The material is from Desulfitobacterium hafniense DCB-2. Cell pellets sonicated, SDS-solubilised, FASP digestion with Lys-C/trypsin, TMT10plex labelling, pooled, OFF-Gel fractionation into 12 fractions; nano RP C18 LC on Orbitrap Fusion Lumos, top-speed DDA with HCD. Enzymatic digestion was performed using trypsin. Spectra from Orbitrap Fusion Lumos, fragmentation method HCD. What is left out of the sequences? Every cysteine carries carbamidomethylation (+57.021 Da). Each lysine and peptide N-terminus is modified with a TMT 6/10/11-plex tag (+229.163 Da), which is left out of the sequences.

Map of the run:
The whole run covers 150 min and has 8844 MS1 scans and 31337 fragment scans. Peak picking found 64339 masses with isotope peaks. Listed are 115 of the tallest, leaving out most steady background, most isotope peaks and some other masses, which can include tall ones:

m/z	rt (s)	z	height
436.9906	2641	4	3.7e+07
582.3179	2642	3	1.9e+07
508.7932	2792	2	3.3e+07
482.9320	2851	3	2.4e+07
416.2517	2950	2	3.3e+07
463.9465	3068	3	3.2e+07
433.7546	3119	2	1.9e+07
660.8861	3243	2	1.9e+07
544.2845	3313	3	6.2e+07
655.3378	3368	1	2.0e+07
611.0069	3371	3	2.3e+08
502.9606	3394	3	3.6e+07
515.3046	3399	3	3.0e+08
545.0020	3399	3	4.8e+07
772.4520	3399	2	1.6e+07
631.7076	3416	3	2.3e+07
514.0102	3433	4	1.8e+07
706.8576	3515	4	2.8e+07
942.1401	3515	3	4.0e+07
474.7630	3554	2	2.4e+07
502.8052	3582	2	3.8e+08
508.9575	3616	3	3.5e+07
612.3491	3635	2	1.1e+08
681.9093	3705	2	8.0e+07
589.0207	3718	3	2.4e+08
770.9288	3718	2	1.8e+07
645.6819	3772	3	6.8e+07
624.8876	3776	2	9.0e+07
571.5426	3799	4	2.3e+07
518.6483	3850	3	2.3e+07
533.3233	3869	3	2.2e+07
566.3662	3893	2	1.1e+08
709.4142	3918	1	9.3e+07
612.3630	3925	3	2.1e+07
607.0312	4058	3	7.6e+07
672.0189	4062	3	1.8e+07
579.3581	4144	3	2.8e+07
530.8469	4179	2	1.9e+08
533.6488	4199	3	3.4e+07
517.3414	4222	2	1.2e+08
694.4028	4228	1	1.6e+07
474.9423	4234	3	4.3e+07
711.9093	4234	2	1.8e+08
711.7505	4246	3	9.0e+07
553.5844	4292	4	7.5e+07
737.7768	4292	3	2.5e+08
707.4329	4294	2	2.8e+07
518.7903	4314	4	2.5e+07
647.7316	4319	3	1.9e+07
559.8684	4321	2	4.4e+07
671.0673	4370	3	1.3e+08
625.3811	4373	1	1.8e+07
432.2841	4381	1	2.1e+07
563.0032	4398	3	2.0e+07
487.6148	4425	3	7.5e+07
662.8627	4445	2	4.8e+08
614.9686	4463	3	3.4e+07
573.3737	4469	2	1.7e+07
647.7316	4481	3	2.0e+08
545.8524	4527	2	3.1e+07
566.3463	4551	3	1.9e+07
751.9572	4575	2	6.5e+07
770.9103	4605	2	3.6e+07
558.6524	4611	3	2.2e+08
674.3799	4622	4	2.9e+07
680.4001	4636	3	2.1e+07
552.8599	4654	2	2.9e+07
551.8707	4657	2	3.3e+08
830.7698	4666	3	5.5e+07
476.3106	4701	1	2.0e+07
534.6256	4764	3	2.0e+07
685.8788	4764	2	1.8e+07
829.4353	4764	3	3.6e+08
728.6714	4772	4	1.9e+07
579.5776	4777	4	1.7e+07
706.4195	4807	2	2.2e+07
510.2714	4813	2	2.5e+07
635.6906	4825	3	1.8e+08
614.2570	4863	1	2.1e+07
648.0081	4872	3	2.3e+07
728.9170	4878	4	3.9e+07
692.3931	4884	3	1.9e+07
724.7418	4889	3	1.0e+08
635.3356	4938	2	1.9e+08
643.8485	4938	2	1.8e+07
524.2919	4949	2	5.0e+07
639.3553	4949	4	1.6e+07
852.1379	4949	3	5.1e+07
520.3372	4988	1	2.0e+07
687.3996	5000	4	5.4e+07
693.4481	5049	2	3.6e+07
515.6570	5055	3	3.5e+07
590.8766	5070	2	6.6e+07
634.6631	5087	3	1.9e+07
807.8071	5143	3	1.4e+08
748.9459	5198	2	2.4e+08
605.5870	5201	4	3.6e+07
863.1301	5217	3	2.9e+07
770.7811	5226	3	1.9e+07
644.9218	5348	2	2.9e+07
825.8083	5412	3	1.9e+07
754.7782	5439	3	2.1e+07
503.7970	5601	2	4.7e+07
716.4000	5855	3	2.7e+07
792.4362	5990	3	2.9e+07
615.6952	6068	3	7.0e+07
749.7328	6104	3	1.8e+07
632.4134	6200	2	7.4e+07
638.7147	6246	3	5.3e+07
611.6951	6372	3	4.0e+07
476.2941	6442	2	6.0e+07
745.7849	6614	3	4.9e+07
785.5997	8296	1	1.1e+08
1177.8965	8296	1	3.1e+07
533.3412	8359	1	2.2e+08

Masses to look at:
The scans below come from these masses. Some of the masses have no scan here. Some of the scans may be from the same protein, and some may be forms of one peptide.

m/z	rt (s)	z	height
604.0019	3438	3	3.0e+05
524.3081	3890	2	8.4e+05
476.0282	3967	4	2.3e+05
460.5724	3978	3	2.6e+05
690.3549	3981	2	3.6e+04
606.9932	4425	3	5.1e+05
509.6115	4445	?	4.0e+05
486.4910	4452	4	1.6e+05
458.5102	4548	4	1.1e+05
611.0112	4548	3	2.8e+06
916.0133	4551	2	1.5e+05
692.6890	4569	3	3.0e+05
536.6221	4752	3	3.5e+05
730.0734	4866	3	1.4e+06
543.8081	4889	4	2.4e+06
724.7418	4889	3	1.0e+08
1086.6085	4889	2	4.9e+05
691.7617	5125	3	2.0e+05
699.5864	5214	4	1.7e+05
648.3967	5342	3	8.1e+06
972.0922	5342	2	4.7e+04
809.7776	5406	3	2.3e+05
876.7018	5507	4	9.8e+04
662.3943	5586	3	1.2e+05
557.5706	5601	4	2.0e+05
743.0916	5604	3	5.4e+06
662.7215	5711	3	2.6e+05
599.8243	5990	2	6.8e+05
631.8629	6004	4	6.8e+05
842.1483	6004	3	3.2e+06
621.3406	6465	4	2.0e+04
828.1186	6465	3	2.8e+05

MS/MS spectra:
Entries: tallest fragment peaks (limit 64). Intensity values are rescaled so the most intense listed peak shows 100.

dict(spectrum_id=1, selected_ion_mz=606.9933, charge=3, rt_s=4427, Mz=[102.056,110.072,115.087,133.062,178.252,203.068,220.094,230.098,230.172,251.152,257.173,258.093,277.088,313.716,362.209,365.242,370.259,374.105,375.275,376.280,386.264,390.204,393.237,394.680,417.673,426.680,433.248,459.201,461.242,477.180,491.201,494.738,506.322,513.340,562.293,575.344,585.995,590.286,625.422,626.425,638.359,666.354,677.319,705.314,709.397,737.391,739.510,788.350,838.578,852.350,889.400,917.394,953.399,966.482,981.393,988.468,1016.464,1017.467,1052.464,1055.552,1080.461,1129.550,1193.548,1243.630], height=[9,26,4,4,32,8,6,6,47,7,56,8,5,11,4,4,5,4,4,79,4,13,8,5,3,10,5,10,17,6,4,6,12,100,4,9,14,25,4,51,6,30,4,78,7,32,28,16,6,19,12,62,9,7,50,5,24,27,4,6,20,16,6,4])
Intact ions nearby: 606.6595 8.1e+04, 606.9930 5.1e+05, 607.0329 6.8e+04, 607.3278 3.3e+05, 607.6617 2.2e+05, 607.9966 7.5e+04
Best match: CAEDM(+15.99)EVLLHK (confidence 0.99)
Fragment matches: 102.056 (immonium E) | 110.072 (immonium H) | 230.172 (intact tag) | 251.152 (internal-LH) | 257.173 (y2^2) | 277.088 (internal-M(+15.99)E) | 313.716 (y3^2) | 362.209 (a1) | 370.259 (y4^2) | 376.280 (y1) | 390.204 (b1) | 433.248 (a2) | 461.242 (b2) | 513.340 (y2) | 562.293 (a3) | 590.286 (b3) | 626.425 (y3) | 677.319 (a4) | 705.314 (b4) | 739.510 (y4) | 788.350 (b5-CH4SO) | 838.578 (y5) | 852.350 (b5) | 917.394 (b6-CH4SO) | 953.399 (a6) | 981.393 (b6) | 1016.464 (b7-CH4SO) | 1017.467 (b7-CH4SO M+1) | 1052.464 (a7) | 1080.461 (b7) | 1129.550 (b8-CH4SO) | 1193.548 (b8)

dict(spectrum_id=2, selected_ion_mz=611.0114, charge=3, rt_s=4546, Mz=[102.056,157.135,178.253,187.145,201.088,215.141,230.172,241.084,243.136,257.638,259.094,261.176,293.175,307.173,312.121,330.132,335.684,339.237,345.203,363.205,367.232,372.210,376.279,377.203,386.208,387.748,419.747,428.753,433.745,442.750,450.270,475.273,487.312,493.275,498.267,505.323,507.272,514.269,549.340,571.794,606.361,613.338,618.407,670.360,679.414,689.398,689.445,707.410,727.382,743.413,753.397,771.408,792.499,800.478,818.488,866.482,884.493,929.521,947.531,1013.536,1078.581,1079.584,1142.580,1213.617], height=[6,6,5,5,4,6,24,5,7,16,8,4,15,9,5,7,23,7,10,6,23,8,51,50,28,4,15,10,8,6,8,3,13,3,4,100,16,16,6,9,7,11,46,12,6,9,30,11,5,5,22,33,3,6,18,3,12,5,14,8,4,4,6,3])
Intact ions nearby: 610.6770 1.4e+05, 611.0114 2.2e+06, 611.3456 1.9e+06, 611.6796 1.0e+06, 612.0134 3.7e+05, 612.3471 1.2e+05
Best match: HM(+15.99)VGTIEEAIEK (confidence 0.99)
Fragment matches: 102.056 (immonium E) | 187.145 (internal-TI-CO) | 201.088 (internal-EA) | 215.141 (internal-TI) | 230.172 (intact tag) | 241.084 (internal-EE-H2O) | 243.136 (internal-IE) | 257.638 (b2^2) | 259.094 (internal-EE) | 307.173 (b3^2) | 312.121 (internal-EEA-H2O) | 330.132 (internal-EEA) | 335.684 (b4^2) | 339.237 (a1) | 367.232 (b1) | 376.279 (y1) | 377.203 (b5-H2O^2) | 386.208 (b5^2) | 433.745 (b6-H2O^2) | 442.750 (b6^2) | 450.270 (b2-CH4SO) | 487.312 (y2-H2O) | 498.267 (b7-H2O^2) | 505.323 (y2) | 507.272 (b7^2) | 514.269 (b2) | 549.340 (b3-CH4SO) | 571.794 (b8^2) | 606.361 (b4-CH4SO) | 613.338 (b3) | 618.407 (y3) | 670.360 (b4) | 689.445 (y4) | 707.410 (b5-CH4SO) | 743.413 (a5) | 753.397 (b5-H2O) | 771.408 (b5) | 800.478 (y5-H2O) | 818.488 (y5) | 866.482 (b6-H2O) | 884.493 (b6) | 929.521 (y6-H2O) | 947.531 (y6) | 1013.536 (b7) | 1078.581 (b8-CH4SO) | 1079.584 (b8-CH4SO M+1) | 1142.580 (b8) | 1213.617 (b9)

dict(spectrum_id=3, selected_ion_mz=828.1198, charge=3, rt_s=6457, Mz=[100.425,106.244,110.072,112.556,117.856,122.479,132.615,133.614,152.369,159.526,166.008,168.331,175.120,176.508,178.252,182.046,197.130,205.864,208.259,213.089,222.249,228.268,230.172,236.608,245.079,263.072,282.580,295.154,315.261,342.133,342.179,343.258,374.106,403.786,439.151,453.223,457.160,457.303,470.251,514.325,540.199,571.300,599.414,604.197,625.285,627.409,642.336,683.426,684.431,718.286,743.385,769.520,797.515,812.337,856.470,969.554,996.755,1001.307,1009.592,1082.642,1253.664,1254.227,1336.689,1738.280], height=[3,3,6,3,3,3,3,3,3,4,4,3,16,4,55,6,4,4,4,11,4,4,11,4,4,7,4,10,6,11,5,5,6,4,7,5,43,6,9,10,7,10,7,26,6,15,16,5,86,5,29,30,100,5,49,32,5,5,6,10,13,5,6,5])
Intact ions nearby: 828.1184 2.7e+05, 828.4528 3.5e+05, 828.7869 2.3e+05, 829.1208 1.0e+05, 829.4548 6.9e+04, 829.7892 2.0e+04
Best match: LNGLGIPDEDM(+15.99)LILTATGTHR (confidence 0.99)
Fragment matches: 110.072 (immonium H) | 175.120 (y1) | 213.089 (internal-PD) | 230.172 (intact tag) | 245.079 (internal-DE) | 263.072 (internal-DM(+15.99)) | 295.154 (y2-NH3) | 315.261 (a1) | 342.133 (internal-PDE) | 342.179 (internal-NGLG) | 343.258 (b1) | 453.223 (y4-NH3) | 457.160 (internal-PDED) | 457.303 (b2) | 470.251 (y4) | 514.325 (b3) | 571.300 (y5) | 599.414 (a4) | 604.197 (internal-PDEDM(+15.99)) | 627.409 (b4) | 642.336 (y6) | 684.431 (b5) | 743.385 (y7) | 769.520 (a6) | 797.515 (b6) | 856.470 (y8) | 969.554 (y9) | 1009.592 (b8) | 1082.642 (y10) | 1253.664 (b10)

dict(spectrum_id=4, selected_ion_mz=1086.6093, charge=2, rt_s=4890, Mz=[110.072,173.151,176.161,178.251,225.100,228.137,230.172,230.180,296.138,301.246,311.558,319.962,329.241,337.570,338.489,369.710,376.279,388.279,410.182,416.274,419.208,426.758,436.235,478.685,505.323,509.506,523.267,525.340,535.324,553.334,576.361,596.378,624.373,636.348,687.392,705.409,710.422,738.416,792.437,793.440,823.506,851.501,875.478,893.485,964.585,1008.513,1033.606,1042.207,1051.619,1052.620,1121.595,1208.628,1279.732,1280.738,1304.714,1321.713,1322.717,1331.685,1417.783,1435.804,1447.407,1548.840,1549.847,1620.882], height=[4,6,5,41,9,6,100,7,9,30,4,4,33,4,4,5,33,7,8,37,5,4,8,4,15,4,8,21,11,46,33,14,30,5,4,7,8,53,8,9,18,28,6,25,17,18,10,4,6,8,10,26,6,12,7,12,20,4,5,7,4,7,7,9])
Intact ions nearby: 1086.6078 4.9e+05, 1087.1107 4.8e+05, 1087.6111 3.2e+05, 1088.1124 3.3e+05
Best match: VSHANILSIDTSEAEK (confidence 0.99)
Fragment matches: 110.072 (immonium H) | 225.100 (internal-SH) | 228.137 (internal-NI) | 230.172 (intact tag) | 296.138 (internal-SHA) | 301.246 (a1) | 329.241 (b1) | 376.279 (y1) | 388.279 (a2) | 410.182 (internal-SHAN) | 416.274 (b2) | 436.235 (internal-HANI) | 505.323 (y2) | 525.340 (a3) | 535.324 (b3-H2O) | 553.334 (b3) | 576.361 (y3) | 596.378 (a4) | 624.373 (b4) | 687.392 (y4-H2O) | 705.409 (y4) | 710.422 (a5) | 738.416 (b5) | 792.437 (y5) | 793.440 (y5 M+1) | 823.506 (a6) | 851.501 (b6) | 875.478 (y6-H2O) | 893.485 (y6) | 964.585 (b7) | 1008.513 (y7) | 1033.606 (b8-H2O) | 1051.619 (b8) | 1121.595 (y8) | 1208.628 (y9) | 1279.732 (b10) | 1321.713 (y10) | 1417.783 (y11-NH3) | 1548.840 (y12) | 1549.847 (y12 M+1)

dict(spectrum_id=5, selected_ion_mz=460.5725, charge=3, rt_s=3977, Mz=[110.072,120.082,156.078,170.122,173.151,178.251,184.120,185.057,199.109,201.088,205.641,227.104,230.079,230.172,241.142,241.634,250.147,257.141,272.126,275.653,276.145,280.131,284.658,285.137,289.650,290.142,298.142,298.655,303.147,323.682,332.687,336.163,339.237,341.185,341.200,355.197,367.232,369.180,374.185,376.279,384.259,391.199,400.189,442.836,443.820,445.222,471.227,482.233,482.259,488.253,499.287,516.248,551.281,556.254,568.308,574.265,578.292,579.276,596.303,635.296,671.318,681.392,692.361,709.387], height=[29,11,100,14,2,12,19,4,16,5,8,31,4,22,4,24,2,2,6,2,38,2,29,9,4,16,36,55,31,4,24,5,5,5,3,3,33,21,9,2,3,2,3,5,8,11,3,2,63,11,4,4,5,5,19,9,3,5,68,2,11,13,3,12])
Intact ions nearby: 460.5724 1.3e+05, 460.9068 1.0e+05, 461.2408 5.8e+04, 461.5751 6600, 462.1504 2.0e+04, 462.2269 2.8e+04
Best match: HDNLPEAAFH (confidence 0.99)
Fragment matches: 110.072 (immonium H) | 120.082 (immonium F) | 156.078 (y1) | 184.120 (b1^2) | 199.109 (internal-PE-CO) | 201.088 (internal-EA) | 227.104 (internal-PE) | 230.079 (internal-DN) | 230.172 (intact tag) | 241.634 (b2^2) | 272.126 (internal-EAA) | 280.131 (internal-PEA-H2O) | 285.137 (y2-H2O) | 289.650 (b3-H2O^2) | 290.142 (b3-NH3^2) | 298.142 (internal-PEA) | 298.655 (b3^2) | 303.147 (y2) | 336.163 (y6^2) | 339.237 (a1) | 355.197 (b4^2) | 367.232 (b1) | 369.180 (internal-PEAA) | 374.185 (y3) | 445.222 (y4) | 482.259 (b2) | 516.248 (internal-PEAAF) | 556.254 (y5-H2O) | 568.308 (a3) | 574.265 (y5) | 578.292 (b3-H2O) | 579.276 (b3-NH3) | 596.303 (b3) | 671.318 (y6) | 681.392 (a4) | 692.361 (b4-NH3) | 709.387 (b4)

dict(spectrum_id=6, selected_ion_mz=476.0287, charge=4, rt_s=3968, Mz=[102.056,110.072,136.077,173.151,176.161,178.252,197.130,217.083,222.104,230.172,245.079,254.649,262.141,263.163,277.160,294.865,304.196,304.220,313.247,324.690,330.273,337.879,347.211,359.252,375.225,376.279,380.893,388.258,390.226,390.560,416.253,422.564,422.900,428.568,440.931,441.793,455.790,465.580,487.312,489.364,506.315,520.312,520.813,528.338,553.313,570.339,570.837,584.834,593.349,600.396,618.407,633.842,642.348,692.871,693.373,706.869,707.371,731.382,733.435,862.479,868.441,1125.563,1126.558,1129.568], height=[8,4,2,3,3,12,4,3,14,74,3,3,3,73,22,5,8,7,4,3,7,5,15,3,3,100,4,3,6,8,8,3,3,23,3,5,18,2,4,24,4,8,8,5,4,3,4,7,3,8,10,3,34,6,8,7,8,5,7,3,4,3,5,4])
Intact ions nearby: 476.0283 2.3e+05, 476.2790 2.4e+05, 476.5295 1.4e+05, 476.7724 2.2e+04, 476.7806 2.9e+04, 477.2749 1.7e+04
Best match: WHKEEDEIK (confidence 0.99)
Fragment matches: 102.056 (immonium E) | 110.072 (immonium H) | 217.083 (internal-ED-CO) | 230.172 (intact tag) | 245.079 (internal-ED) | 277.160 (b2^2) | 304.196 (b3^3) | 347.211 (b4^3) | 359.252 (y1-NH3) | 376.279 (y1) | 388.258 (a1) | 390.226 (b5^3) | 390.560 (b5^3 M+1) | 416.253 (b1) | 428.568 (b6^3) | 455.790 (b3^2) | 487.312 (internal-KE) | 489.364 (y2) | 520.312 (b4^2) | 520.813 (b4^2 M+1) | 553.313 (b2) | 584.834 (b5^2) | 600.396 (y3-H2O) | 618.407 (y3) | 642.348 (b6^2) | 706.869 (b7^2) | 707.371 (b7^2 M+1) | 731.382 (internal-KEED) | 733.435 (y4) | 862.479 (y5)

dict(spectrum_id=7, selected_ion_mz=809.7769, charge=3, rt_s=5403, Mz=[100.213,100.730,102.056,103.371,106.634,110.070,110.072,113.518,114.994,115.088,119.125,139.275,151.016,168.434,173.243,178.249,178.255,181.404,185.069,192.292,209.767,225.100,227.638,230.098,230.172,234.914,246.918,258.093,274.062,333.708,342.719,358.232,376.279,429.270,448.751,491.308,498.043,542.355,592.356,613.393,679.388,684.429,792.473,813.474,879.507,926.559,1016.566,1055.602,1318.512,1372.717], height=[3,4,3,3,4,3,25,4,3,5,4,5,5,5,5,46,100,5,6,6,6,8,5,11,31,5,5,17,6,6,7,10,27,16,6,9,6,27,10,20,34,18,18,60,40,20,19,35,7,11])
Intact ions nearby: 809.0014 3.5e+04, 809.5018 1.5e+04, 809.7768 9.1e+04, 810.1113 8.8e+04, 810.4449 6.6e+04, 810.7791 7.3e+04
Best match: QALAAELEPCVHSLSTDK (confidence 0.99)
Fragment matches: 102.056 (immonium E) | 110.072 (immonium H) | 225.100 (internal-HS) | 230.098 (internal-PC-CO) | 230.172 (intact tag) | 258.093 (internal-PC) | 358.232 (b1) | 376.279 (y1) | 429.270 (b2) | 491.308 (y2) | 542.355 (b3) | 592.356 (y3) | 613.393 (b4) | 679.388 (y4) | 684.429 (b5) | 792.473 (y5) | 813.474 (b6) | 879.507 (y6) | 926.559 (b7) | 1016.566 (y7) | 1055.602 (b8) | 1372.717 (y10)

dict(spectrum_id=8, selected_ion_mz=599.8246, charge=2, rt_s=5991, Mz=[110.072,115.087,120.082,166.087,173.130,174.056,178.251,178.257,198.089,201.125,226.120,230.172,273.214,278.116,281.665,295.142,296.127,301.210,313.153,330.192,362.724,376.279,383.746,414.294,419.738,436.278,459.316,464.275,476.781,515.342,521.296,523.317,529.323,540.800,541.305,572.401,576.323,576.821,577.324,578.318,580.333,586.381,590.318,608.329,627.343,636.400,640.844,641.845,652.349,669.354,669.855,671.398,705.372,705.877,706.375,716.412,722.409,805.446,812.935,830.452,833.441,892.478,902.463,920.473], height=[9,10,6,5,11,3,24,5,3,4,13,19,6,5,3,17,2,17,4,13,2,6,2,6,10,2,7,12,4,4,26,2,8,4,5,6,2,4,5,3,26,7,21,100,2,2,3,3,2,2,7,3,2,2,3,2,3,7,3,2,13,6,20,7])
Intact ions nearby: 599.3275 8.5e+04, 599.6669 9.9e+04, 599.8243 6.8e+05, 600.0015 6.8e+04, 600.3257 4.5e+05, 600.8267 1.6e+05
Best match: AYGSPQSLF (confidence 0.99)
Fragment matches: 120.082 (immonium F) | 166.087 (y1) | 173.130 (internal-SL-CO) | 201.125 (internal-SL) | 226.120 (internal-PQ) | 230.172 (intact tag) | 273.214 (a1) | 295.142 (internal-SPQ-H2O) | 301.210 (b1) | 313.153 (internal-SPQ) | 436.278 (a2) | 464.275 (b2) | 521.296 (b3) | 580.333 (a4) | 590.318 (b4-H2O) | 608.329 (b4) | 805.446 (a6) | 833.441 (b6) | 892.478 (a7) | 902.463 (b7-H2O) | 920.473 (b7)

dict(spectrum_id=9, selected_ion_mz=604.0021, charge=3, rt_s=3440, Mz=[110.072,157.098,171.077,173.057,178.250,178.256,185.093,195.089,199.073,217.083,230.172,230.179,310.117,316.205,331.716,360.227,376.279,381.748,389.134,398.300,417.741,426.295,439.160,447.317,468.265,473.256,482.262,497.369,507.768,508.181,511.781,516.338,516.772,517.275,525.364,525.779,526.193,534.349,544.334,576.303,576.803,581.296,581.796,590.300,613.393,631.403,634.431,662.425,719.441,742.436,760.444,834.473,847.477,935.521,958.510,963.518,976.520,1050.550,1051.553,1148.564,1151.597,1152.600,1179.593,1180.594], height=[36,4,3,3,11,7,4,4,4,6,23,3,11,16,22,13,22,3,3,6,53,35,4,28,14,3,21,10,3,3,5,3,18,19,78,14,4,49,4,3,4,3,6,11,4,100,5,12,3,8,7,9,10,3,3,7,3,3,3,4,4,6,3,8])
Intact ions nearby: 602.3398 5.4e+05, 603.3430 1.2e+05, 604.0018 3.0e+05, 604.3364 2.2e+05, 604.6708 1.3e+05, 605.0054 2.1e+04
Best match: PVVHGDESEPSAK (confidence 0.99)
Fragment matches: 110.072 (immonium H) | 157.098 (internal-PS-CO) | 173.057 (internal-GD) | 185.093 (internal-PS) | 195.089 (internal-HG) | 199.073 (internal-ES-H2O) | 217.083 (internal-ES) | 230.172 (intact tag) | 310.117 (internal-HGD) | 316.205 (y4^2) | 331.716 (b4^2) | 360.227 (b5^2) | 376.279 (y1) | 389.134 (internal-GDES) | 398.300 (a2) | 417.741 (b6^2) | 426.295 (b2) | 439.160 (internal-HGDE) | 447.317 (y2) | 473.256 (b7-H2O^2) | 482.262 (b7^2) | 497.369 (a3) | 516.338 (y3-H2O) | 516.772 (b8-H2O^2) | 517.275 (b8-H2O^2 M+1) | 525.364 (b3) | 525.779 (b8^2) | 534.349 (y3) | 581.296 (b9-H2O^2) | 590.300 (b9^2) | 613.393 (y4-H2O) | 631.403 (y4) | 634.431 (a4) | 662.425 (b4) | 719.441 (b5) | 742.436 (y5-H2O) | 760.444 (y5) | 834.473 (b6) | 847.477 (y6) | 935.521 (a7) | 958.510 (y7-H2O) | 963.518 (b7) | 976.520 (y7) | 1050.550 (b8) | 1051.553 (b8 M+1) | 1148.564 (y9) | 1151.597 (a9) | 1179.593 (b9)

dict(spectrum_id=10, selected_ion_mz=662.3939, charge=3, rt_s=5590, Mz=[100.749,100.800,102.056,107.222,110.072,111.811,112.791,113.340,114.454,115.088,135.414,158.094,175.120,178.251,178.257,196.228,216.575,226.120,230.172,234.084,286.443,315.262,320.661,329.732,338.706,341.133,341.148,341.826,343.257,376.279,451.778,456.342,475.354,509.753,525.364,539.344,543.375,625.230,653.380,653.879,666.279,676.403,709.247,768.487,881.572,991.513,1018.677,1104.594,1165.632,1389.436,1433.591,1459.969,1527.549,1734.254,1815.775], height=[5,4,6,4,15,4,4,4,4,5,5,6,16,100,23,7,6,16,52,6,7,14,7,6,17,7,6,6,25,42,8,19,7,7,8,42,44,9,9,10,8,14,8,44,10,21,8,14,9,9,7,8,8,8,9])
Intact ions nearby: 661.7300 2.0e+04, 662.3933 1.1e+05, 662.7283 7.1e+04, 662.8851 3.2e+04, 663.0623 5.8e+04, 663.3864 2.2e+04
Best match: ILSPQILGEEHYK (confidence 0.50); ILSPQIIGEEHYK (confidence 0.50)
Fragment matches (first sequence): 102.056 (immonium E) | 110.072 (immonium H) | 226.120 (internal-PQ) | 230.172 (intact tag) | 315.262 (a1) | 338.706 (y3^2) | 343.257 (b1) | 376.279 (y1) | 456.342 (b2) | 525.364 (b3-H2O) | 539.344 (y2) | 543.375 (b3) | 676.403 (y3) | 768.487 (b5) | 881.572 (b6) | 991.513 (y6) | 1104.594 (y7)

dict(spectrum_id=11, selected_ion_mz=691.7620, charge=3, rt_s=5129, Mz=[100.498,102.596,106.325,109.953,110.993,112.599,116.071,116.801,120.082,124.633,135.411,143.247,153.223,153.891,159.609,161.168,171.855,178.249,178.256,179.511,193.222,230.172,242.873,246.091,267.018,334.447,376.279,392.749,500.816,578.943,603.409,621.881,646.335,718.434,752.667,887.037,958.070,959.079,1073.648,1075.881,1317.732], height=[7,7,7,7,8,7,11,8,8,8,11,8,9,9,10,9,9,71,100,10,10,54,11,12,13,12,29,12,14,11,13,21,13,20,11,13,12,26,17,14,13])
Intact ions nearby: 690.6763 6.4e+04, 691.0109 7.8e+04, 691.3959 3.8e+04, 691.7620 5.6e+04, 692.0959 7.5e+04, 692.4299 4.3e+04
Best match: AVKNEIELDNLK (confidence 0.99)
Fragment matches: 230.172 (intact tag) | 376.279 (y1) | 500.816 (b5^2) | 603.409 (y3) | 621.881 (b7^2) | 718.434 (y4) | 887.037 (y11^2) | 1073.648 (y7)

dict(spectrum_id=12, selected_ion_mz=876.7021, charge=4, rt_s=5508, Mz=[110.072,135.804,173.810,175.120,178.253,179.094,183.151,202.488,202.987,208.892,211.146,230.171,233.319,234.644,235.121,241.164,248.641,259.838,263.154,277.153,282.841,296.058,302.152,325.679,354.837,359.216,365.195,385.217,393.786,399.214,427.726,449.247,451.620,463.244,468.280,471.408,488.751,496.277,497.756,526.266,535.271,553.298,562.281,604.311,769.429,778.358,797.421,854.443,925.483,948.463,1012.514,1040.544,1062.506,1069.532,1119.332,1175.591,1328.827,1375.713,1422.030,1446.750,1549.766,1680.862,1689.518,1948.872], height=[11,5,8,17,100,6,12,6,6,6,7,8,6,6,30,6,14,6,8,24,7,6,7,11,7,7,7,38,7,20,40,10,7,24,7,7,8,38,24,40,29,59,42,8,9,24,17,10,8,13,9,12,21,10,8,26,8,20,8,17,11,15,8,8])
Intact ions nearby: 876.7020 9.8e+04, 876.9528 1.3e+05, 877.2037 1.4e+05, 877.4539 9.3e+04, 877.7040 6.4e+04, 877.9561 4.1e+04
Best match: EHGPFGASGVGEAPLTSPHASIINGITDACGVR (confidence 0.99)
Fragment matches: 110.072 (immonium H) | 175.120 (y1) | 183.151 (internal-PL-CO) | 211.146 (internal-PL) | 230.171 (intact tag) | 235.121 (internal-PH) | 248.641 (b2^2) | 277.153 (b3^2) | 302.152 (internal-GPF) | 325.679 (b4^2) | 359.216 (b1) | 399.214 (b5^2) | 427.726 (b6^2) | 463.244 (b7^2) | 468.280 (a2) | 496.277 (b2) | 497.756 (b8-H2O^2) | 526.266 (b9-H2O^2) | 535.271 (b9^2) | 553.298 (b3) | 562.281 (y5) | 604.311 (b11-H2O^2) | 769.429 (a5) | 778.358 (y7) | 797.421 (b5) | 854.443 (b6) | 925.483 (b7) | 948.463 (y9) | 1012.514 (b8) | 1062.506 (y10) | 1069.532 (b9) | 1175.591 (y11) | 1375.713 (y13) | 1446.750 (y14) | 1680.862 (y16)

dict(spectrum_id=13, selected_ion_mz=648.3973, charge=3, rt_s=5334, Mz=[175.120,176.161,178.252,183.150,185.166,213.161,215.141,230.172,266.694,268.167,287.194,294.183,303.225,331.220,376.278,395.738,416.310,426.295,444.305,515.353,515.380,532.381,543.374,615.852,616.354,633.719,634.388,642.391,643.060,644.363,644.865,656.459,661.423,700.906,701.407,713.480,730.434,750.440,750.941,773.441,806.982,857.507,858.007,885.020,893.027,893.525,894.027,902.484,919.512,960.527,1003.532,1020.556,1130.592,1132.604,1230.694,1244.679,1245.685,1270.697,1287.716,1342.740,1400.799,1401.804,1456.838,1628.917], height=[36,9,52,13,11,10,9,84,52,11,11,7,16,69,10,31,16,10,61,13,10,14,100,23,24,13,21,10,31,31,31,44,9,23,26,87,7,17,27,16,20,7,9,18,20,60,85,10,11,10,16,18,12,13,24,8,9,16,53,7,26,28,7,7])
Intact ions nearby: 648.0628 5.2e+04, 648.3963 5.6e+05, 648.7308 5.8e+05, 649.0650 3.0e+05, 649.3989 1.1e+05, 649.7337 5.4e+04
Best match: TIVLGPLTEEEKR (confidence 0.99)
Fragment matches: 175.120 (y1) | 185.166 (internal-IV-CO) | 213.161 (internal-IV) | 215.141 (internal-LT) | 230.172 (intact tag) | 266.694 (y2^2) | 268.167 (internal-LGP) | 303.225 (a1) | 331.220 (b1) | 395.738 (y4^2) | 416.310 (a2) | 426.295 (b2-H2O) | 444.305 (b2) | 515.353 (y2-NH3) | 515.380 (a3) | 532.381 (y2) | 543.374 (b3) | 615.852 (y8^2) | 616.354 (internal-EEK) | 642.391 (prec-H2O^3) | 644.363 (y9^2) | 644.865 (y9^2 M+1) | 656.459 (b4) | 661.423 (y3) | 700.906 (y10^2) | 701.407 (y10^2 M+1) | 713.480 (b5) | 750.440 (y11^2) | 750.941 (y11^2 M+1) | 773.441 (y4-NH3) | 806.982 (y12^2) | 902.484 (y5-NH3) | 919.512 (y5) | 1003.532 (y6-NH3) | 1020.556 (y6) | 1230.694 (y8) | 1270.697 (y9-NH3) | 1287.716 (y9) | 1400.799 (y10) | 1401.804 (y10 M+1)

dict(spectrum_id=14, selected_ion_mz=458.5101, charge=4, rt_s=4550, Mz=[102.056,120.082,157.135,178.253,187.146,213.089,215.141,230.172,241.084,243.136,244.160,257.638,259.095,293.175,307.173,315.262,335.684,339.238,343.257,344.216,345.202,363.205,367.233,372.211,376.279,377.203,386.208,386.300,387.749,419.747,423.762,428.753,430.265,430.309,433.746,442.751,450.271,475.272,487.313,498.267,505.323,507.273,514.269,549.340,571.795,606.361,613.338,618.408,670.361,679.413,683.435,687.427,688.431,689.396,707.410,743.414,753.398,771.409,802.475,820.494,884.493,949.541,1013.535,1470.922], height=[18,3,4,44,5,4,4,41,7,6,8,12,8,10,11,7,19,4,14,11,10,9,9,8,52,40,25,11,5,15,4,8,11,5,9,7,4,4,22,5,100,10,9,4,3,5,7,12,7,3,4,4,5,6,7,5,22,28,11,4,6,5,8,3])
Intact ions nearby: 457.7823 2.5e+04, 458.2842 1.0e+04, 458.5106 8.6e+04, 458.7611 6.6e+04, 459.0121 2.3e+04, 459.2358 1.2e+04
Same neutral mass as scan 2, at another charge and at about the same time. Recurring here: that scan's b6, b6^2, b7, b7^2, b8^2, y1, y2 and y3.
Best match: HM(+15.99)VGTIEEAIEK (confidence 0.98)
Fragment matches: 102.056 (immonium E) | 187.146 (internal-TI-CO) | 215.141 (internal-TI) | 230.172 (intact tag) | 241.084 (internal-EE-H2O) | 243.136 (internal-IE) | 244.160 (y2-H2O^2) | 257.638 (b2^2) | 259.095 (internal-EE) | 307.173 (b3^2) | 335.684 (b4^2) | 339.238 (a1) | 367.233 (b1) | 376.279 (y1) | 377.203 (b5-H2O^2) | 386.208 (b5^2) | 433.746 (b6-H2O^2) | 442.751 (b6^2) | 450.271 (b2-CH4SO) | 487.313 (y2-H2O) | 498.267 (b7-H2O^2) | 505.323 (y2) | 507.273 (b7^2) | 514.269 (b2) | 549.340 (b3-CH4SO) | 571.795 (b8^2) | 606.361 (b4-CH4SO) | 613.338 (b3) | 618.408 (y3) | 670.361 (b4) | 707.410 (b5-CH4SO) | 743.414 (a5) | 753.398 (b5-H2O) | 771.409 (b5) | 820.494 (b6-CH4SO) | 884.493 (b6) | 949.541 (b7-CH4SO) | 1013.535 (b7)

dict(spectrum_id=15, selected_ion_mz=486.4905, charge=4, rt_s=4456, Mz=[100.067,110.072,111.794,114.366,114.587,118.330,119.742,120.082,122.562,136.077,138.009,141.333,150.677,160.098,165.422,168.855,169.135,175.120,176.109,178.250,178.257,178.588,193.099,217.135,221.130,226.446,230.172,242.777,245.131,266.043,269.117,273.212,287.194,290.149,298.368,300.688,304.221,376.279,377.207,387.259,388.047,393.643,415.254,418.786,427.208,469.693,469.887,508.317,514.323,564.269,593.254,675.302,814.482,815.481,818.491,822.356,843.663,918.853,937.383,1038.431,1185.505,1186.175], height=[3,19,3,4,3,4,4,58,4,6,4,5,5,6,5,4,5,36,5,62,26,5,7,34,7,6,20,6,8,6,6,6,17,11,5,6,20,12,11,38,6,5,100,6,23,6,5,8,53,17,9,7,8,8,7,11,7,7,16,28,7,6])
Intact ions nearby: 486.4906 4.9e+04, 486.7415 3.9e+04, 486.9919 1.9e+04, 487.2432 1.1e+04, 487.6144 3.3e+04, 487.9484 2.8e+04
Best match: GQVPFFTDEEHHDR (confidence 0.99)
Fragment matches: 110.072 (immonium H) | 120.082 (immonium F) | 175.120 (y1) | 217.135 (internal-PF-CO) | 230.172 (intact tag) | 245.131 (internal-PF) | 287.194 (b1) | 290.149 (y2) | 387.259 (a2) | 415.254 (b2) | 427.208 (y3) | 514.323 (b3) | 564.269 (y4) | 593.254 (y9^2) | 675.302 (y5-H2O) | 822.356 (y6) | 937.383 (y7) | 1038.431 (y8) | 1185.505 (y9)

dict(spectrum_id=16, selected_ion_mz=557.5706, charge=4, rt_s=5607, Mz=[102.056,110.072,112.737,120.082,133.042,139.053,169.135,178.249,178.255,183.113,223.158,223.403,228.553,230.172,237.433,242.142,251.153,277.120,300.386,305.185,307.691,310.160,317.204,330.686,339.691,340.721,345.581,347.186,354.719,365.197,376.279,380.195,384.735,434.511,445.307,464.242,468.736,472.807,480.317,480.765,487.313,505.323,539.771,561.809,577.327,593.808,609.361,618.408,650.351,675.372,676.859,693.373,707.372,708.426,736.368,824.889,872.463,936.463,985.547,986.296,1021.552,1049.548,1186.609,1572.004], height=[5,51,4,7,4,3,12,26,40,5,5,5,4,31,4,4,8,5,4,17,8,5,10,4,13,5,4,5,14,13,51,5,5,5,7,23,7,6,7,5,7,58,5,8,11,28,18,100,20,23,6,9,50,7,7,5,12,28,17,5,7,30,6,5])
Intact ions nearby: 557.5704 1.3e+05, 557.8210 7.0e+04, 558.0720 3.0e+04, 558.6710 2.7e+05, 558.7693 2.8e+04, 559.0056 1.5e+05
Best match: SM(+15.99)ITEEIHLNPVLEK (confidence 0.99)
Fragment matches: 102.056 (immonium E) | 110.072 (immonium H) | 223.158 (internal-IH-CO) | 230.172 (intact tag) | 251.153 (internal-IH) | 317.204 (b1) | 365.197 (internal-HLN) | 376.279 (y1) | 380.195 (internal-EIH) | 464.242 (b2) | 487.313 (y2-H2O) | 505.323 (y2) | 577.327 (b3) | 593.808 (b8^2) | 618.408 (y3) | 650.351 (b9^2) | 707.372 (b10^2) | 872.463 (b6-CH4SO) | 936.463 (b6) | 985.547 (b7-CH4SO) | 1021.552 (a7) | 1049.548 (b7) | 1186.609 (b8)

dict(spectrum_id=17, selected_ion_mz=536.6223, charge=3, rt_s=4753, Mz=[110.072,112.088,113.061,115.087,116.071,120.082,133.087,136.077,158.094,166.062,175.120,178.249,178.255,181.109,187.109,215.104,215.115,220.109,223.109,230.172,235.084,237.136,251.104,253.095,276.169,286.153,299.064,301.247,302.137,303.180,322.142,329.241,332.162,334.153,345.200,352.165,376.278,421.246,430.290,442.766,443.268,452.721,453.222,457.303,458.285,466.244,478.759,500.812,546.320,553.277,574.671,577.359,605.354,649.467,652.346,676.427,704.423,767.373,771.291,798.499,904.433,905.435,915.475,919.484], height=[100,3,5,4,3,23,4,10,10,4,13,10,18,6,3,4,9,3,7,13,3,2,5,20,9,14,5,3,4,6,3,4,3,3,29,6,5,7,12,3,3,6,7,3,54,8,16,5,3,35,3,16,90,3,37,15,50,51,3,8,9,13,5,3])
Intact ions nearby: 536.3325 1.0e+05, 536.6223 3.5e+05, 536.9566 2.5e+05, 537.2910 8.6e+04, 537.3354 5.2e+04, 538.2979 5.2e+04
Best match: DIFVHDVSYAGR (confidence 0.99)
Fragment matches: 110.072 (immonium H) | 112.088 (immonium R-NH3) | 120.082 (immonium F) | 136.077 (immonium Y) | 158.094 (y1-NH3) | 175.120 (y1) | 187.109 (internal-VS) | 215.104 (internal-DV) | 215.115 (y2-NH3) | 223.109 (internal-SY-CO) | 230.172 (intact tag) | 237.136 (internal-VH) | 251.104 (internal-SY) | 253.095 (internal-HD) | 286.153 (y3-NH3) | 302.137 (internal-DVS) | 303.180 (y3) | 322.142 (internal-SYA) | 345.200 (b1) | 352.165 (internal-VHD) | 421.246 (b5^2) | 430.290 (a2) | 452.721 (y8^2) | 458.285 (b2) | 466.244 (y4) | 478.759 (b6^2) | 553.277 (y5) | 577.359 (a3) | 605.354 (b3) | 652.346 (y6) | 676.427 (a4) | 704.423 (b4) | 767.373 (y7) | 904.433 (y8)

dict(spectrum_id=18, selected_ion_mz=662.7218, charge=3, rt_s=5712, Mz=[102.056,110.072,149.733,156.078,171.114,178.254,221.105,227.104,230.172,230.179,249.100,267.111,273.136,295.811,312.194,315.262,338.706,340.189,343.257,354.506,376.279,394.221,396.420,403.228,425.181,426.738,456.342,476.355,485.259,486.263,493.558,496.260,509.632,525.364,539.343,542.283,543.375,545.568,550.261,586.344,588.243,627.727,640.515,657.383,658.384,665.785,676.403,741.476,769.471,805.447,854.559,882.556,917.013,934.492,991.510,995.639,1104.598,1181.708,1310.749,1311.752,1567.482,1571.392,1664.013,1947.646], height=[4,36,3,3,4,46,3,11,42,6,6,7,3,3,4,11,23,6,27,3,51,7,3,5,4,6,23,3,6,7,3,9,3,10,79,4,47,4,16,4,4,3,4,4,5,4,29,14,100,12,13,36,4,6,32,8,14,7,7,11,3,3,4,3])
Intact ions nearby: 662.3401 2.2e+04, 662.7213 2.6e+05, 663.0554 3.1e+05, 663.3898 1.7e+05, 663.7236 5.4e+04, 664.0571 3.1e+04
Best match: ILSPQ(+0.98)ILGEEHYK (confidence 0.50); ILSPQ(+0.98)IIGEEHYK (confidence 0.50)
Fragment matches (first sequence): 102.056 (immonium E) | 110.072 (immonium H) | 171.114 (internal-LG) | 227.104 (internal-PQ(+0.98)) | 230.172 (intact tag) | 249.100 (internal-EH-H2O) | 267.111 (internal-EH) | 315.262 (a1) | 338.706 (y3^2) | 340.189 (internal-PQ(+0.98)I) | 343.257 (b1) | 376.279 (y1) | 394.221 (y4-H2O^2) | 403.228 (y4^2) | 456.342 (b2) | 496.260 (y6^2) | 525.364 (b3-H2O) | 539.343 (y2) | 543.375 (b3) | 676.403 (y3) | 741.476 (a5) | 769.471 (b5) | 805.447 (y4) | 854.559 (a6) | 882.556 (b6) | 934.492 (y5) | 991.510 (y6) | 995.639 (b7) | 1104.598 (y7) | 1181.708 (b9) | 1310.749 (b10) | 1311.752 (b10 M+1)

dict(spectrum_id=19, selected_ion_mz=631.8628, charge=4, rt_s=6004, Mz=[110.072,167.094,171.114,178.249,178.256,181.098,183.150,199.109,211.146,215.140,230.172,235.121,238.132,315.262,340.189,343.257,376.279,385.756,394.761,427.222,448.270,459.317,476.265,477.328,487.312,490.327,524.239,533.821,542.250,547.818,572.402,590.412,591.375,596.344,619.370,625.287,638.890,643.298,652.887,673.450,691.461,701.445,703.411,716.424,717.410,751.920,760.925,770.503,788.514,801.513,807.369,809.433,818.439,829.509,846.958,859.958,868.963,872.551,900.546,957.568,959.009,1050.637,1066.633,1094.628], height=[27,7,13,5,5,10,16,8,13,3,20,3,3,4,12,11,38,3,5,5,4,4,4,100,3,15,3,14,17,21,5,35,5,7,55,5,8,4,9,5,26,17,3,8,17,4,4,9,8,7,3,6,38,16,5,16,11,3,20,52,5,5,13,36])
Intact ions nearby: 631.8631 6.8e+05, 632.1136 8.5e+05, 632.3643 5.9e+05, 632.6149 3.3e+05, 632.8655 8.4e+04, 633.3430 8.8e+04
Best match: LFEPIAGHPLESDTPTLTK (confidence 0.99)
Fragment matches: 110.072 (immonium H) | 171.114 (internal-TP-CO) | 181.098 (internal-TP-H2O) | 183.150 (internal-PI-CO) | 199.109 (internal-TP) | 211.146 (internal-PI) | 215.140 (internal-TL) | 230.172 (intact tag) | 235.121 (internal-HP) | 315.262 (a1) | 340.189 (internal-EPI) | 343.257 (b1) | 376.279 (y1) | 385.756 (y5-H2O^2) | 394.761 (y5^2) | 427.222 (internal-PLES) | 459.317 (y2-H2O) | 476.265 (internal-PIAGH) | 477.328 (y2) | 490.327 (b2) | 542.250 (internal-PLESD) | 547.818 (b8^2) | 572.402 (y3-H2O) | 590.412 (y3) | 591.375 (a3) | 596.344 (b9^2) | 619.370 (b3) | 643.298 (internal-PLESDT) | 652.887 (b10^2) | 673.450 (y4-H2O) | 691.461 (y4) | 716.424 (b4) | 717.410 (b11^2) | 751.920 (b12-H2O^2) | 760.925 (b12^2) | 770.503 (y5-H2O) | 788.514 (y5) | 801.513 (a5) | 809.433 (b13-H2O^2) | 818.439 (b13^2) | 829.509 (b5) | 859.958 (b14-H2O^2) | 868.963 (b14^2) | 872.551 (a6) | 900.546 (b6) | 957.568 (b7) | 959.009 (b16-H2O^2) | 1066.633 (a8) | 1094.628 (b8)

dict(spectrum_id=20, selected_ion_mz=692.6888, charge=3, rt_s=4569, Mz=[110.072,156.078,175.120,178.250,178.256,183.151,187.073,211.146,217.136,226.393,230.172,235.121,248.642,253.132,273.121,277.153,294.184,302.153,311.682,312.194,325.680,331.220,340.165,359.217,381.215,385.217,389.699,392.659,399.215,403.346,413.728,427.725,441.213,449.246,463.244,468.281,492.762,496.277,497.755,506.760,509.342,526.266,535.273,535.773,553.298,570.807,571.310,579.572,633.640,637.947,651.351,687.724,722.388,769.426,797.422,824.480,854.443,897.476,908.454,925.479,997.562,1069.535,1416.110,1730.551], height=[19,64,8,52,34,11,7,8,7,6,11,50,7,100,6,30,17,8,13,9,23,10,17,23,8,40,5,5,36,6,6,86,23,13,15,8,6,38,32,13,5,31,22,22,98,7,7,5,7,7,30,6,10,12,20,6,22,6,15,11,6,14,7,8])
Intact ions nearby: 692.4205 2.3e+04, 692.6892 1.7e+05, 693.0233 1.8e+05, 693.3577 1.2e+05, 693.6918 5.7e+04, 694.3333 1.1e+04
Against scan 12, the neutral mass is about 1427.73 Da lighter. Recurring here: scan 12's b5, b5^2, b6, b6^2, b7, b7^2, b9 and b9^2. Moved by the same mass: scan 12's y16 to 253.132 (y2 here).
Best match: EHGPFGASGVGEAPLTSPH (confidence 0.99)
Fragment matches: 110.072 (immonium H) | 156.078 (y1) | 183.151 (internal-PL-CO) | 187.073 (internal-GE) | 211.146 (internal-PL) | 230.172 (intact tag) | 235.121 (y2-H2O) | 248.642 (b2^2) | 253.132 (y2) | 273.121 (internal-GASG) | 277.153 (b3^2) | 294.184 (internal-PLT-H2O) | 302.153 (internal-GPF) | 312.194 (internal-PLT) | 325.680 (b4^2) | 331.220 (a1) | 340.165 (y3) | 359.217 (b1) | 399.215 (b5^2) | 427.725 (b6^2) | 441.213 (y4) | 463.244 (b7^2) | 468.281 (a2) | 496.277 (b2) | 497.755 (b8-H2O^2) | 506.760 (b8^2) | 526.266 (b9-H2O^2) | 535.273 (b9^2) | 535.773 (b9^2 M+1) | 553.298 (b3) | 651.351 (y6) | 722.388 (y7) | 769.426 (a5) | 797.422 (b5) | 854.443 (b6) | 908.454 (y9) | 925.479 (b7) | 1069.535 (b9)

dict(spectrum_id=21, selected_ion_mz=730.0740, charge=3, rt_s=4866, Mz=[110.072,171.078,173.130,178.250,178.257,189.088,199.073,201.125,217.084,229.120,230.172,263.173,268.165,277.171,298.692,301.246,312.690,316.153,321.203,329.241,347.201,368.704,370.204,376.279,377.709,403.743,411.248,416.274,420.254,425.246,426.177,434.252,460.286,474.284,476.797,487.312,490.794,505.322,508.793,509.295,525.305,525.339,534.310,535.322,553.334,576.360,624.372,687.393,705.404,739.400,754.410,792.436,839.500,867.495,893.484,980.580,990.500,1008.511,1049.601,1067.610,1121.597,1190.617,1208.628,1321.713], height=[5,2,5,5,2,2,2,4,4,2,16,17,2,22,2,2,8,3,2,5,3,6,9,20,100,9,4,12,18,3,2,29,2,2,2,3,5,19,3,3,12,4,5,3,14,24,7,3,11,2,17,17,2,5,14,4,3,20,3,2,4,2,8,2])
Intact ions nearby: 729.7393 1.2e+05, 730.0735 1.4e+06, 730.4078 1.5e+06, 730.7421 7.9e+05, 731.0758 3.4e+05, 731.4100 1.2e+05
Best match: no peptide assigned

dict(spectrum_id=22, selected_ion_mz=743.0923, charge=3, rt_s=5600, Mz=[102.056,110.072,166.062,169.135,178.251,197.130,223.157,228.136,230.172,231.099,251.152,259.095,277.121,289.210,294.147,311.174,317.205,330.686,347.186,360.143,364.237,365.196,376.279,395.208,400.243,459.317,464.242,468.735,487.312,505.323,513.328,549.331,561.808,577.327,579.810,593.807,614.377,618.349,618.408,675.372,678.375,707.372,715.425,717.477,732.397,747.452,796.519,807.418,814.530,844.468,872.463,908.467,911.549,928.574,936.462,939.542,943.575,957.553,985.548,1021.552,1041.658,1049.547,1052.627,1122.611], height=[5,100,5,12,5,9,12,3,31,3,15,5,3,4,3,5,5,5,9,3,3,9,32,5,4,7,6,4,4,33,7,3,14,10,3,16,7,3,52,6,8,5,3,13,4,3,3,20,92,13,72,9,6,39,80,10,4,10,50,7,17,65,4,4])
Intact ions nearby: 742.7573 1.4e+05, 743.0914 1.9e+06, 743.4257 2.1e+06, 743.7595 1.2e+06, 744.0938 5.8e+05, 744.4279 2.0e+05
Same neutral mass as scan 16, at another charge and at about the same time. Recurring here: scan 16's b3, b6, b7, b8^2, b10^2, y1, y2 and y3.
Best match: SM(+15.99)ITEEIHLNPVLEK (confidence 0.99)
Fragment matches: 102.056 (immonium E) | 110.072 (immonium H) | 169.135 (internal-PV-CO) | 197.130 (internal-PV) | 223.157 (internal-IH-CO) | 228.136 (internal-LN) | 230.172 (intact tag) | 231.099 (internal-TE) | 251.152 (internal-IH) | 259.095 (internal-EE) | 289.210 (a1) | 311.174 (internal-NPV) | 317.205 (b1) | 360.143 (internal-TEE) | 364.237 (internal-IHL) | 365.196 (internal-HLN) | 376.279 (y1) | 400.243 (b2-CH4SO) | 464.242 (b2) | 487.312 (y2-H2O) | 505.323 (y2) | 513.328 (b3-CH4SO) | 549.331 (a3) | 577.327 (b3) | 593.807 (b8^2) | 614.377 (b4-CH4SO) | 618.408 (y3) | 678.375 (b4) | 707.372 (b10^2) | 717.477 (y4) | 796.519 (y5-H2O) | 807.418 (b5) | 814.530 (y5) | 872.463 (b6-CH4SO) | 908.467 (a6) | 911.549 (y6-NH3) | 928.574 (y6) | 936.462 (b6) | 985.548 (b7-CH4SO) | 1021.552 (a7) | 1041.658 (y7) | 1049.547 (b7) | 1122.611 (b8-CH4SO)

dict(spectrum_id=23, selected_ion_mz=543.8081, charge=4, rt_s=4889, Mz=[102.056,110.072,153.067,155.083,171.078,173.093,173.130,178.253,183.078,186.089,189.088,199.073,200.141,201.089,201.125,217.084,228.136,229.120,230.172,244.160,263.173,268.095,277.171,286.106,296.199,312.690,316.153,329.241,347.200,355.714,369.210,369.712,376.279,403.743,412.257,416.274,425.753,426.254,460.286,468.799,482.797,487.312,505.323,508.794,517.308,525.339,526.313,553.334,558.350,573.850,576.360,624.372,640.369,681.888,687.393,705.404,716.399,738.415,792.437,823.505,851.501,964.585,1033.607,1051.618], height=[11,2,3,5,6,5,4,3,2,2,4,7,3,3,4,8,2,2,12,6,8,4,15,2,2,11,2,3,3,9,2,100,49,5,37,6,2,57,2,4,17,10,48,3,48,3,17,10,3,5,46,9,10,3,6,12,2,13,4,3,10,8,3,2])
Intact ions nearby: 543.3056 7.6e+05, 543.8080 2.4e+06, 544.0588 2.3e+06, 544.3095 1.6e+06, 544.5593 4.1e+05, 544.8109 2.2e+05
Same neutral mass as scan 4, at another charge and at about the same time. Shared peaks include scan 4's b6, b7, b8, y1, y2, y3, y4 and y5.
Best match: VSHANILSIDTSEAEK (confidence 0.99)
Fragment matches: 102.056 (immonium E) | 110.072 (immonium H) | 171.078 (internal-TS-H2O) | 173.093 (internal-EA-CO) | 173.130 (internal-LS-CO) | 183.078 (internal-EA-H2O) | 186.089 (internal-AN) | 189.088 (internal-TS) | 199.073 (internal-DT-H2O) | 200.141 (internal-NI-CO) | 201.089 (internal-EA) | 201.125 (internal-LS) | 217.084 (internal-DT) | 228.136 (internal-NI) | 229.120 (internal-ID) | 230.172 (intact tag) | 244.160 (y2-H2O^2) | 277.171 (b3^2) | 312.690 (b4^2) | 316.153 (internal-SID) | 329.241 (b1) | 369.712 (b5^2) | 376.279 (y1) | 412.257 (internal-ANIL) | 416.274 (b2) | 426.254 (b6^2) | 482.797 (b7^2) | 487.312 (y2-H2O) | 505.323 (y2) | 517.308 (b8-H2O^2) | 525.339 (a3) | 526.313 (b8^2) | 553.334 (b3) | 558.350 (y3-H2O) | 573.850 (b9-H2O^2) | 576.360 (y3) | 624.372 (b4) | 640.369 (b10^2) | 681.888 (b11-H2O^2) | 687.393 (y4-H2O) | 705.404 (y4) | 738.415 (b5) | 792.437 (y5) | 823.505 (a6) | 851.501 (b6) | 964.585 (b7) | 1033.607 (b8-H2O) | 1051.618 (b8)

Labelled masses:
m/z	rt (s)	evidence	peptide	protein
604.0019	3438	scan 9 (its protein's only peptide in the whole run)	PVVHGDESEPSAK	Periplasmic solute binding protein (B8FYU8) (rests on one peptide)
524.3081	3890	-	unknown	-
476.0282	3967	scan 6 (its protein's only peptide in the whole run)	WHKEEDEIK	16S rRNA (cytosine(967)-C(5))-methyltransferase (B8FS79) (rests on one peptide)
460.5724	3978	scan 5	HDNLPEAAFH	atpD
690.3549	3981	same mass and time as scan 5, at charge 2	HDNLPEAAFH	atpD
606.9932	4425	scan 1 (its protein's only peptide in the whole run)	CAEDM(+15.99)EVLLHK	Protein tyrosine phosphatase (B8FZ72) (rests on one peptide)
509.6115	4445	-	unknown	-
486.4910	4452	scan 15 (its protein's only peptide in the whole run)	GQVPFFTDEEHHDR	Cytochrome b561 bacterial/Ni-hydrogenase domain-containing protein (B8FVJ8) (rests on one peptide)
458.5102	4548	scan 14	HM(+15.99)VGTIEEAIEK	atpD
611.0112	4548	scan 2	HM(+15.99)VGTIEEAIEK	atpD
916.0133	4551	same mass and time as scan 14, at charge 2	HM(+15.99)VGTIEEAIEK	atpD
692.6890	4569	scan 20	EHGPFGASGVGEAPLTSPH	Aldehyde oxidase and xanthine dehydrogenase molybdopterin binding (B8G1B6)
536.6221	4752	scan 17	DIFVHDVSYAGR	Peptidase M24 (B8FWU0)
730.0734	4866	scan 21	unknown	-
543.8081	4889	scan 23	VSHANILSIDTSEAEK	Aldehyde oxidase and xanthine dehydrogenase molybdopterin binding (B8G1B6)
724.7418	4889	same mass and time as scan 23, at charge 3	VSHANILSIDTSEAEK	Aldehyde oxidase and xanthine dehydrogenase molybdopterin binding (B8G1B6)
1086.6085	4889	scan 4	VSHANILSIDTSEAEK	Aldehyde oxidase and xanthine dehydrogenase molybdopterin binding (B8G1B6)
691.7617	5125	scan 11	AVKNEIELDNLK	Peptidase M24 (B8FWU0)
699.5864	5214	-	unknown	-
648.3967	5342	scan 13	TIVLGPLTEEEKR	Peptidase M24 (B8FWU0)
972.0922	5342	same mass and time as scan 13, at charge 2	TIVLGPLTEEEKR	Peptidase M24 (B8FWU0)
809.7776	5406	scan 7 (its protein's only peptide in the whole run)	QALAAELEPCVHSLSTDK	Peptidase M42 family protein (B8FX72) (rests on one peptide)
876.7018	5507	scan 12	EHGPFGASGVGEAPLTSPHASIINGITDACGVR	Aldehyde oxidase and xanthine dehydrogenase molybdopterin binding (B8G1B6)
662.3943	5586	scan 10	ILSPQILGEEHYK (I or L uncertain)	atpD
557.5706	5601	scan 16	SM(+15.99)ITEEIHLNPVLEK	Iron-sulfur cluster binding protein (B8G1M6)
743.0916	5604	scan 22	SM(+15.99)ITEEIHLNPVLEK	Iron-sulfur cluster binding protein (B8G1M6)
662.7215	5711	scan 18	ILSPQ(+0.98)ILGEEHYK (I or L uncertain)	atpD
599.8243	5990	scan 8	AYGSPQSLF	Aldehyde oxidase and xanthine dehydrogenase molybdopterin binding (B8G1B6)
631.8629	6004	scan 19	LFEPIAGHPLESDTPTLTK	Iron-sulfur cluster binding protein (B8G1M6)
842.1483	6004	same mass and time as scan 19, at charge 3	LFEPIAGHPLESDTPTLTK	Iron-sulfur cluster binding protein (B8G1M6)
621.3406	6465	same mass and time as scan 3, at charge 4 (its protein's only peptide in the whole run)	LNGLGIPDEDM(+15.99)LILTATGTHR	Uncharacterized protein (B8FP51) (rests on one peptide)
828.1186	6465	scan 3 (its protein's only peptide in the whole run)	LNGLGIPDEDM(+15.99)LILTATGTHR	Uncharacterized protein (B8FP51) (rests on one peptide)

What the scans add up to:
- Scans 2, 5, 10, 14 and 18: 3 peptides of ATP synthase subunit beta (atpD, B8FZ34). These scans cover residues 347-359 and 439-459 of its 465 residues.
- Scans 4, 8, 12, 20 and 23: 4 peptides of Aldehyde oxidase and xanthine dehydrogenase molybdopterin binding (Dhaf_3146, B8G1B6). These scans cover residues 217-232, 535-543 and 859-891 of its 910 residues.
- Scans 11, 13 and 17: 3 peptides of Peptidase M24 (Dhaf_4587, B8FWU0). These scans cover residues 156-167, 300-311 and 410-422 of its 590 residues.
- Scans 16, 19 and 22: 2 peptides of Iron-sulfur cluster binding protein (Dhaf_3260, B8G1M6). These scans cover residues 113-127 and 167-185 of its 480 residues.